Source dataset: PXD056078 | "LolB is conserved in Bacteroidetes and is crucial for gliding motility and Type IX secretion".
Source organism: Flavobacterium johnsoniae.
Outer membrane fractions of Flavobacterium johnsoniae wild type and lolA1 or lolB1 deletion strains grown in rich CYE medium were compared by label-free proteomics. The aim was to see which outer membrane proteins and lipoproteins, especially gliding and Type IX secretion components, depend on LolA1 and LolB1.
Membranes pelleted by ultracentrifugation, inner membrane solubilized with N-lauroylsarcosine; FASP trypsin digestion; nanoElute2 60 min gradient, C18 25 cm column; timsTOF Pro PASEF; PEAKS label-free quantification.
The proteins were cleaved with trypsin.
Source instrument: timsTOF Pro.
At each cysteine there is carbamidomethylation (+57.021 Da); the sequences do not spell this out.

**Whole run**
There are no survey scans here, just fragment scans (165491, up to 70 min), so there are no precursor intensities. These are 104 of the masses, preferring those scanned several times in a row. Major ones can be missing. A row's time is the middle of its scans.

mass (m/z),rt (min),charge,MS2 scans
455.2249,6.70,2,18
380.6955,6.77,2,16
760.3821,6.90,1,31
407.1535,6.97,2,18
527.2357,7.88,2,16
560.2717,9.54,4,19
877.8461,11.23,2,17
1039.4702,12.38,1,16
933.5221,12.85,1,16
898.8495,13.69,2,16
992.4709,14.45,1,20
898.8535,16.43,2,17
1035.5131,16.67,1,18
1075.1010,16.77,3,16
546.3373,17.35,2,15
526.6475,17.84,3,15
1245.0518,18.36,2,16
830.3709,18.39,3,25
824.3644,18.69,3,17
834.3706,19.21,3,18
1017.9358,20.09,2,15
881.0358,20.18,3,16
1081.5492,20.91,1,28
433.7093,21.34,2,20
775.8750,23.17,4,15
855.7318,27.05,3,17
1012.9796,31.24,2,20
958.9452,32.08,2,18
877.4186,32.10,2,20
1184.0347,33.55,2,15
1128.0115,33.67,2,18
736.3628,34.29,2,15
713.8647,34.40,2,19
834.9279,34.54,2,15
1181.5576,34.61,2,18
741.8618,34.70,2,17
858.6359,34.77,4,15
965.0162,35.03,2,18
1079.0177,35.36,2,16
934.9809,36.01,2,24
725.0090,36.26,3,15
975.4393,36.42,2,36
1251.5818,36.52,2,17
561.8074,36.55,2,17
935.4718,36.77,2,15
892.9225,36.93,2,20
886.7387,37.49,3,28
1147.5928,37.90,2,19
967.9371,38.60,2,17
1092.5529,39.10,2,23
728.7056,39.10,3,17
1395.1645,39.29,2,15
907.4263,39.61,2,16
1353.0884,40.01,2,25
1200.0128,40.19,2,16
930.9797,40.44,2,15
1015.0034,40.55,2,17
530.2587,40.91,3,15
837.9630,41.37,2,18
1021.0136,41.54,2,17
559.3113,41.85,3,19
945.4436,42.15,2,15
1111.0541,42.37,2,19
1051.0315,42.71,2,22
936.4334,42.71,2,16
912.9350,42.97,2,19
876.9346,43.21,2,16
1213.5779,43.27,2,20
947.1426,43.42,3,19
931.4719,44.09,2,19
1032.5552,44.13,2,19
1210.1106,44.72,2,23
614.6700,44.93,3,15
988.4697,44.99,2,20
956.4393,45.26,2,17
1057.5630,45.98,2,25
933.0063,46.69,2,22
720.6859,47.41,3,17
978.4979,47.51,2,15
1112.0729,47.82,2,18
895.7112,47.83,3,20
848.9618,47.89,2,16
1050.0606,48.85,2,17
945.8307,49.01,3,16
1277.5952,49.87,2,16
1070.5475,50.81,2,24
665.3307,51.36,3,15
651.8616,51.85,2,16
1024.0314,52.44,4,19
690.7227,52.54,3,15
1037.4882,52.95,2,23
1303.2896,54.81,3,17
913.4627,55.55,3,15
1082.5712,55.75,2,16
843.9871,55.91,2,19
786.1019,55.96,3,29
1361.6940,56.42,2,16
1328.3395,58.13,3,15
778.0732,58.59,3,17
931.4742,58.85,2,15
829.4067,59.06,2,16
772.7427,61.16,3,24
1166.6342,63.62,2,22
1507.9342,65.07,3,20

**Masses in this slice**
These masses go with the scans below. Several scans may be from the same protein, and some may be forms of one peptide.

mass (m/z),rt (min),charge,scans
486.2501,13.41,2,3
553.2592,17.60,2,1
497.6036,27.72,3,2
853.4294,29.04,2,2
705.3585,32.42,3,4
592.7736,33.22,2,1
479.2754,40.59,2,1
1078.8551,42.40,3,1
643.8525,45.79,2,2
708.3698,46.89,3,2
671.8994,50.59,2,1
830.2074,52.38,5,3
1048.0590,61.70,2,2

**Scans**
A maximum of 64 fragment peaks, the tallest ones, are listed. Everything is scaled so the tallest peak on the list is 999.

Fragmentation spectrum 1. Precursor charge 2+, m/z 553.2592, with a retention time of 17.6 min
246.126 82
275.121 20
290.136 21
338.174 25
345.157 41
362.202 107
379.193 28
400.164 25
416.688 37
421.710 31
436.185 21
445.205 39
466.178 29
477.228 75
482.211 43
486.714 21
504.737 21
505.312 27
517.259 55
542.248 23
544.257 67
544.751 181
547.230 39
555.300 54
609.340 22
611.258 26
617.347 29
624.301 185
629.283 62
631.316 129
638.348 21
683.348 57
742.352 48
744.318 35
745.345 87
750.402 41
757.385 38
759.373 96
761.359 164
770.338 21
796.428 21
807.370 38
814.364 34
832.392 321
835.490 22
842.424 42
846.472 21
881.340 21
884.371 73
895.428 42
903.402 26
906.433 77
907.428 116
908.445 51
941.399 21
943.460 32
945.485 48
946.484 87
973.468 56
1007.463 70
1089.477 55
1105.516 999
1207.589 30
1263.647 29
Candidates:
  CLAHFDASGK: high
Protein: Putative K(+)-stimulated pyrophosphate-energized sodium pump (hppA, A5FJW6)
Assignments:
y8: 832.39
y6: 624.30
parent-NH3++: 544.75
y7: 761.36
y4: 362.20
a2: 246.13
y5: 477.23
b8-H2O: 884.37
parent-H2O++: 544.26
b5: 629.28
y9: 945.49
b4: 482.21
b3: 345.16
b6: 744.32
b9-H2O: 941.40

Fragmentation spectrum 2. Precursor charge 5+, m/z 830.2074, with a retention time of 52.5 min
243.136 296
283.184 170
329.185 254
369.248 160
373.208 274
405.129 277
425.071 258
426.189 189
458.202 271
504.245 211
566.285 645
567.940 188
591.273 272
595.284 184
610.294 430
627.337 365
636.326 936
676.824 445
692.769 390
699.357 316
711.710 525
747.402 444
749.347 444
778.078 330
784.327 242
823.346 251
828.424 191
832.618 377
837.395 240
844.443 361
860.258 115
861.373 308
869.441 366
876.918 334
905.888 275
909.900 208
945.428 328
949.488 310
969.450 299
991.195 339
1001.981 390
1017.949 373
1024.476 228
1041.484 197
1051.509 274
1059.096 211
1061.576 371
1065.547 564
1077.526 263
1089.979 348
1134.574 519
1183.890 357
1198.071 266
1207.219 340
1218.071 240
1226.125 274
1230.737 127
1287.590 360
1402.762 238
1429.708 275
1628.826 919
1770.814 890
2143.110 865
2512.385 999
Candidates: no reliable match

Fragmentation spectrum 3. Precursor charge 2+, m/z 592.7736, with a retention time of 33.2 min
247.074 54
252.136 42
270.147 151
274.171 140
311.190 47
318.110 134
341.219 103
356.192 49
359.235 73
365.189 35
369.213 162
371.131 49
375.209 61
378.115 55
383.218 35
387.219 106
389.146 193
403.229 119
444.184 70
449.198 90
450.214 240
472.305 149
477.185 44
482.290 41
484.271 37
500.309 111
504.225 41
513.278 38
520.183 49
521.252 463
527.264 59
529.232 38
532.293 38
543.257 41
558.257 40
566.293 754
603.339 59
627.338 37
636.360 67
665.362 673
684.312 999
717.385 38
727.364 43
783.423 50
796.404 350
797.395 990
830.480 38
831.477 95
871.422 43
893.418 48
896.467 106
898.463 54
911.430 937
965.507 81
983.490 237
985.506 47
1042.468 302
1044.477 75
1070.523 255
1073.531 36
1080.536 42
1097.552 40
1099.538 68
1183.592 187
Candidates:
  AAMDMVYEVR: high
Protein: Putative K(+)-stimulated pyrophosphate-energized sodium pump (hppA, A5FJW6)
Assignments:
y7: 911.43
y4: 566.29
y5: 665.36
y6: 796.40
y8: 1042.47
b4: 389.15
internal AMD: 318.11
y3: 403.23
internal MDM: 378.12
b5: 520.18
y7-H2O: 893.42
internal MDMV: 477.19
Further peaks fit a co-eluting peptide: LSSVLYASMGR, charge 2, m/z 592.31; its peaks: y4 450.21, b5 500.31, y5 521.25, y6 684.31, y7 797.40, y8 896.47, y10 1070.52

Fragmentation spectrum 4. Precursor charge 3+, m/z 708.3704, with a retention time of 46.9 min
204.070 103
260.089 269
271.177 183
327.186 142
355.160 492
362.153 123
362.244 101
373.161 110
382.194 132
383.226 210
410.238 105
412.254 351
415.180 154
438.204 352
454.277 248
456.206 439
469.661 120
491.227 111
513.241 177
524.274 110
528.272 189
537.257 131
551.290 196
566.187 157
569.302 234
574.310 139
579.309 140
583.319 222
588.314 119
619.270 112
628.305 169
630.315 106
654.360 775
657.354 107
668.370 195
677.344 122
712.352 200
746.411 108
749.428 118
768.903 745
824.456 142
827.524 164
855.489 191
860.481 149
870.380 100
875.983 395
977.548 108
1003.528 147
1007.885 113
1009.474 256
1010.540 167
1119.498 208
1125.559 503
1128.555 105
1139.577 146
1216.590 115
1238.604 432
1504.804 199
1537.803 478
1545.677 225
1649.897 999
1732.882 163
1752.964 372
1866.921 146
Candidates:
  GDSITLGGAILDGEAVAEAHVK: fairly high
Protein: Helicase HerA-like C-terminal domain-containing protein (Fjoh_0494, A5FMP5)
Assignments:
y17: 1649.90
y6: 654.36
y16++: 768.90
y11: 1125.56
b4-H2O: 355.16
b5-H2O: 456.21
y18++: 875.98
b3: 260.09
y4: 454.28
b6-H2O: 569.30
y5: 583.32
y10: 1010.54
y8: 824.46

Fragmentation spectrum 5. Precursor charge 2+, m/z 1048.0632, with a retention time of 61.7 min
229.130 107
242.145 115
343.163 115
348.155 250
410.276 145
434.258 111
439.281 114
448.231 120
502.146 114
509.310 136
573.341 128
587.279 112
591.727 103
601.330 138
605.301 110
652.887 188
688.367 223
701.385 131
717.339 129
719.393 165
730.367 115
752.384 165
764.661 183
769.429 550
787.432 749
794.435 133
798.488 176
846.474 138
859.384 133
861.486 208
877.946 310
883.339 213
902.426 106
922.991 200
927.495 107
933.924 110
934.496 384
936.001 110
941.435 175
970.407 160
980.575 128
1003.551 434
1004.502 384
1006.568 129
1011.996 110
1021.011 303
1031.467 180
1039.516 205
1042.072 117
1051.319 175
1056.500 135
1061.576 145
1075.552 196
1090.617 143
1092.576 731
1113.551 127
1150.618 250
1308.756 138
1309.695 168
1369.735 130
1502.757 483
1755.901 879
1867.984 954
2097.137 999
Candidates:
  INLPYSVSAFPVELMSLSK: fairly high
Protein: Helicase HerA-like C-terminal domain-containing protein (Fjoh_0494, A5FMP5)
Assignments:
y17: 1867.98
b7: 787.43
b10: 1092.58
b7-H2O: 769.43
y9: 1003.55
y17++: 934.50
y16++: 877.95
internal PYS: 348.16
y10: 1150.62
b6: 688.37
b10-NH3: 1075.55
b5: 601.33
a5: 573.34
y4: 434.26
b9-H2O: 927.50

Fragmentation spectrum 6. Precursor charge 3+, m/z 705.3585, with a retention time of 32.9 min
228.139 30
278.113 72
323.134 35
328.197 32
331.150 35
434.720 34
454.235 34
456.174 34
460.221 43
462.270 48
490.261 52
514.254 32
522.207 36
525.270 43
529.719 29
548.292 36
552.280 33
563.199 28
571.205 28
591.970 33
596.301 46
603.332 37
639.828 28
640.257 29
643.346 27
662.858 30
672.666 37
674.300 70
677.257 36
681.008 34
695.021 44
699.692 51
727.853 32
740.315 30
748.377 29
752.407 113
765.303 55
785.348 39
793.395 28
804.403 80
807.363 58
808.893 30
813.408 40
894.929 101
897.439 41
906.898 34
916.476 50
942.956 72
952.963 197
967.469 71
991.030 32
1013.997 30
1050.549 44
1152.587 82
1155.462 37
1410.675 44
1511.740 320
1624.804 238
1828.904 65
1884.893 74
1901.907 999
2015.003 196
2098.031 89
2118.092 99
Candidates:
  VINYITEEGKEEIAASYGK: high
Protein: Helicase HerA-like C-terminal domain-containing protein (Fjoh_0494, A5FMP5)
Assignments:
y17: 1901.91
y14: 1511.74
y15: 1624.80
y18: 2015.00
y11: 1152.59
y15-NH3++: 804.40
y17-NH3: 1884.89
y17-NH3++: 942.96
internal NY: 278.11
y9: 967.47
b4: 490.26
parent-NH3+++: 699.69
a4: 462.27
y6: 596.30
y13: 1410.68
y5: 525.27
y10++: 548.29
y4: 454.24

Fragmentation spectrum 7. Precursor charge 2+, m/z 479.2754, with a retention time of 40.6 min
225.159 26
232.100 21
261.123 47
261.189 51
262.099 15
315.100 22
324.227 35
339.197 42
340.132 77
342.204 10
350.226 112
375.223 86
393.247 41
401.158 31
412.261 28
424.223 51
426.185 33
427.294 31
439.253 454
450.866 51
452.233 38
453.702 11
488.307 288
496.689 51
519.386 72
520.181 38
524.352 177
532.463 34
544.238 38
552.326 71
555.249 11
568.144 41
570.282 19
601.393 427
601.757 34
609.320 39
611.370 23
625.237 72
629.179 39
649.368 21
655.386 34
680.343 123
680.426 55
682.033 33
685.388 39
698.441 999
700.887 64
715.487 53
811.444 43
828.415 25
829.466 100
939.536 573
Candidates:
  QMPLLDLK: high
Protein: Helicase HerA-like C-terminal domain-containing protein (Fjoh_0494, A5FMP5)
Assignments:
y6: 698.44
internal PLLD: 439.25
y5: 601.39
y4: 488.31
b6-H2O: 680.34
y3: 375.22
b3-NH3: 340.13
y6-H2O: 680.43
b7: 811.44
b4-H2O: 452.23
internal PLL: 324.23
internal LLD: 342.20

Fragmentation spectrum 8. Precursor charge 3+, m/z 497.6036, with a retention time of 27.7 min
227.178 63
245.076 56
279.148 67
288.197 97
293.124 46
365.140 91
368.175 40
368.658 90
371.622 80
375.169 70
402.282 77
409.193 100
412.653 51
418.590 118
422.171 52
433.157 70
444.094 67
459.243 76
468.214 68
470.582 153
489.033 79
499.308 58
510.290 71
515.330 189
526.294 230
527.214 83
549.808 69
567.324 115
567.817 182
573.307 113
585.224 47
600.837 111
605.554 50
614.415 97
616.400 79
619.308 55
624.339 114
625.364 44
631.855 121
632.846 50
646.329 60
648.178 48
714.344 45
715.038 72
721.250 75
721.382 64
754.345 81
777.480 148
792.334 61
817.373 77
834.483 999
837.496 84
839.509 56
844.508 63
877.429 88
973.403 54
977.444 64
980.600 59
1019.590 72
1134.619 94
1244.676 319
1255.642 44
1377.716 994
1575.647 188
Candidates:
  IDENGKGYVNIIR: high
Protein: Helicase HerA-like C-terminal domain-containing protein (Fjoh_0494, A5FMP5)
Assignments:
y7: 834.48
y12: 1377.72
y11-H2O: 1244.68
y4: 515.33
y11++: 631.86
y10++: 567.32
y9: 1019.59
b7: 714.34

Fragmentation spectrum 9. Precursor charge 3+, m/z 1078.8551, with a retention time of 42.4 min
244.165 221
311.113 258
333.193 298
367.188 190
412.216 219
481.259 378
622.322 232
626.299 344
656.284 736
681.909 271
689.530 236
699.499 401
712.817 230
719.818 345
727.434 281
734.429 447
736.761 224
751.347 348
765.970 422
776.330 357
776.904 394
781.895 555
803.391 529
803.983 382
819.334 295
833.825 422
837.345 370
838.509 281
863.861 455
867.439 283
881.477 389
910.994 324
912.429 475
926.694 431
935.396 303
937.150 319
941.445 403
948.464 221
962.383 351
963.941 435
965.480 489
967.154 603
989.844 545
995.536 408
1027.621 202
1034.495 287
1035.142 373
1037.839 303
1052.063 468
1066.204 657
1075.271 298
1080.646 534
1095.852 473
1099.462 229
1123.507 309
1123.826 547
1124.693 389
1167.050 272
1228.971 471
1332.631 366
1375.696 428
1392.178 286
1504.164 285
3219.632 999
Candidates: unknown

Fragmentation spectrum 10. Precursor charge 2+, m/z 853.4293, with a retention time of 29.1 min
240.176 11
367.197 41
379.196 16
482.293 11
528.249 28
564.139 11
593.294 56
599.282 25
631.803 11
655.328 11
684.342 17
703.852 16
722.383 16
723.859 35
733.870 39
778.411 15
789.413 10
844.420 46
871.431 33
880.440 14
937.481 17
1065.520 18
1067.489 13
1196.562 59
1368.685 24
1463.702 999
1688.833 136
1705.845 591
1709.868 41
Candidates:
  EIPGIMEGTGKPEYGK: fairly high
Protein: Putative K(+)-stimulated pyrophosphate-energized sodium pump (hppA, A5FJW6)
Assignments:
parent: 1705.85
y11: 1196.56
y5: 593.29
parent-H2O++: 844.42
y3: 367.20
y14-NH3++: 723.86
internal PGIME: 528.25
y10: 1065.52
b4-H2O: 379.20
y7: 778.41
y12++: 655.33

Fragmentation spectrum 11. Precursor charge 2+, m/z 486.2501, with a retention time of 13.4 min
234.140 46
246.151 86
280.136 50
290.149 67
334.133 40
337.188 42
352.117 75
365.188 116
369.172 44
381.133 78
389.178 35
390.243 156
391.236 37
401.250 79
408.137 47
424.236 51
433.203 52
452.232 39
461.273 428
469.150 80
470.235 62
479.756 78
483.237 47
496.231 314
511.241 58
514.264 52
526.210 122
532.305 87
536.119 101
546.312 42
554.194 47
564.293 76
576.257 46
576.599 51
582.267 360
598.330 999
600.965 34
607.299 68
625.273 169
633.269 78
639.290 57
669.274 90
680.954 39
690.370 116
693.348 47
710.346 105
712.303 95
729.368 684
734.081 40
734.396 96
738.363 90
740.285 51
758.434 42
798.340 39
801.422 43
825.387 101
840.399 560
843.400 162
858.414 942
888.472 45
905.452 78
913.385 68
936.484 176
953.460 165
Candidates:
  IEMHAGVSK: high
Protein: Putative K(+)-stimulated pyrophosphate-energized sodium pump (hppA, A5FJW6)
Assignments:
y6: 598.33
y8: 858.41
y7: 729.37
y8-H2O: 840.40
y5: 461.27
b5: 582.27
y7++: 365.19
b8: 825.39
b7: 738.36
b4: 511.24
b6: 639.29
a4: 483.24

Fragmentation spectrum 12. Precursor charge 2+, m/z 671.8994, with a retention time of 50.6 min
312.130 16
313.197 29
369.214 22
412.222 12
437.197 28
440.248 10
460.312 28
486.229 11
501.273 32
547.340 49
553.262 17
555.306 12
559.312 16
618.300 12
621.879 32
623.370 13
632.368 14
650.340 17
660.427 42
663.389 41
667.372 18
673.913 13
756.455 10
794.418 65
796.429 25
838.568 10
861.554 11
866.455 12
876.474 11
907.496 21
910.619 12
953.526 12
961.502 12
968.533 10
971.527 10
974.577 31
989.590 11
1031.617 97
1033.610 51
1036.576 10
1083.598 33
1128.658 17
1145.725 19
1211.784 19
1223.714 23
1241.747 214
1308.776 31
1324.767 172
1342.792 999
Candidates:
  TPIGNSIISSILK: high
Protein: Holin-X, holin superfamily III (BKM63_12475, A0A1J7C6N5)
Assignments:
parent: 1342.79
y12: 1241.75
y10: 1031.62
y5: 547.34
y6: 660.43
parent-NH3++: 663.39
b11: 1083.60
y9: 974.58
y4: 460.31
y12-H2O: 1223.71
b4: 369.21
b6-NH3: 553.26
b9-NH3: 866.46

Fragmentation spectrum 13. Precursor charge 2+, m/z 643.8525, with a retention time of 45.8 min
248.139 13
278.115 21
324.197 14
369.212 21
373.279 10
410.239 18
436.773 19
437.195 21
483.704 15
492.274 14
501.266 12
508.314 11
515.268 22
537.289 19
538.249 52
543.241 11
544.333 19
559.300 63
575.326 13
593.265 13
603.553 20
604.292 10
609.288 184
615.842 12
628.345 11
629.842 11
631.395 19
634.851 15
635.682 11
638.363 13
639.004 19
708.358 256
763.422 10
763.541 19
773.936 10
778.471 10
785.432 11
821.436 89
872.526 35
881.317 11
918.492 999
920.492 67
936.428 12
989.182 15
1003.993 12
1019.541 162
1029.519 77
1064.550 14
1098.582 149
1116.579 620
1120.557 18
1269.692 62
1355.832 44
Candidates:
  GIPTPLVATMMR: high
Protein: Helicase HerA-like C-terminal domain-containing protein (Fjoh_0494, A5FMP5)
Assignments:
y8: 918.49
y10: 1116.58
y6: 708.36
y5: 609.29
y9: 1019.54
y10-H2O: 1098.58
y7: 821.44
y4: 538.25
y3: 437.20
b4: 369.21
parent-H2O++: 634.85
y9-H2O++: 501.27
internal PTPLV: 508.31

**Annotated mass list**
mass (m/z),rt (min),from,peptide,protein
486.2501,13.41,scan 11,IEMHAGVSK,hppA
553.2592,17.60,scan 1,CLAHFDASGK,hppA
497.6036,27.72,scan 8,IDENGKGYVNIIR,Helicase HerA-like C-terminal domain-containing protein (A5FMP5)
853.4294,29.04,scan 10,EIPGIMEGTGKPEYGK,hppA
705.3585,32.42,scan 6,VINYITEEGKEEIAASYGK,Helicase HerA-like C-terminal domain-containing protein (A5FMP5)
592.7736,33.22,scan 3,AAMDMVYEVR,hppA
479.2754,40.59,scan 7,QMPLLDLK,Helicase HerA-like C-terminal domain-containing protein (A5FMP5)
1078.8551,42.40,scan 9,unknown,-
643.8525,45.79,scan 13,GIPTPLVATMMR,Helicase HerA-like C-terminal domain-containing protein (A5FMP5)
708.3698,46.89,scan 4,GDSITLGGAILDGEAVAEAHVK,Helicase HerA-like C-terminal domain-containing protein (A5FMP5)
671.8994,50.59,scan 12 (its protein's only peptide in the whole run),TPIGNSIISSILK,"Holin-X, holin superfamily III (A0A1J7C6N5) (rests on one peptide)"
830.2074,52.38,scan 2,unknown,-
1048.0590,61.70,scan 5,INLPYSVSAFPVELMSLSK,Helicase HerA-like C-terminal domain-containing protein (A5FMP5)

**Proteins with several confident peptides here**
- Scans 1, 3, 10 and 11: 4 peptides of Putative K(+)-stimulated pyrophosphate-energized sodium pump (hppA, A5FJW6). These scans cover residues 558-567, 572-587, 741-749 and 778-787 of its 847 residues.
- Scans 4, 5, 6, 7, 8 and 13: 6 peptides of Helicase HerA-like C-terminal domain-containing protein (Fjoh_0494, A5FMP5). These scans cover residues 19-40, 107-125, 168-175, 180-198, 236-248 and 394-405 of its 505 residues.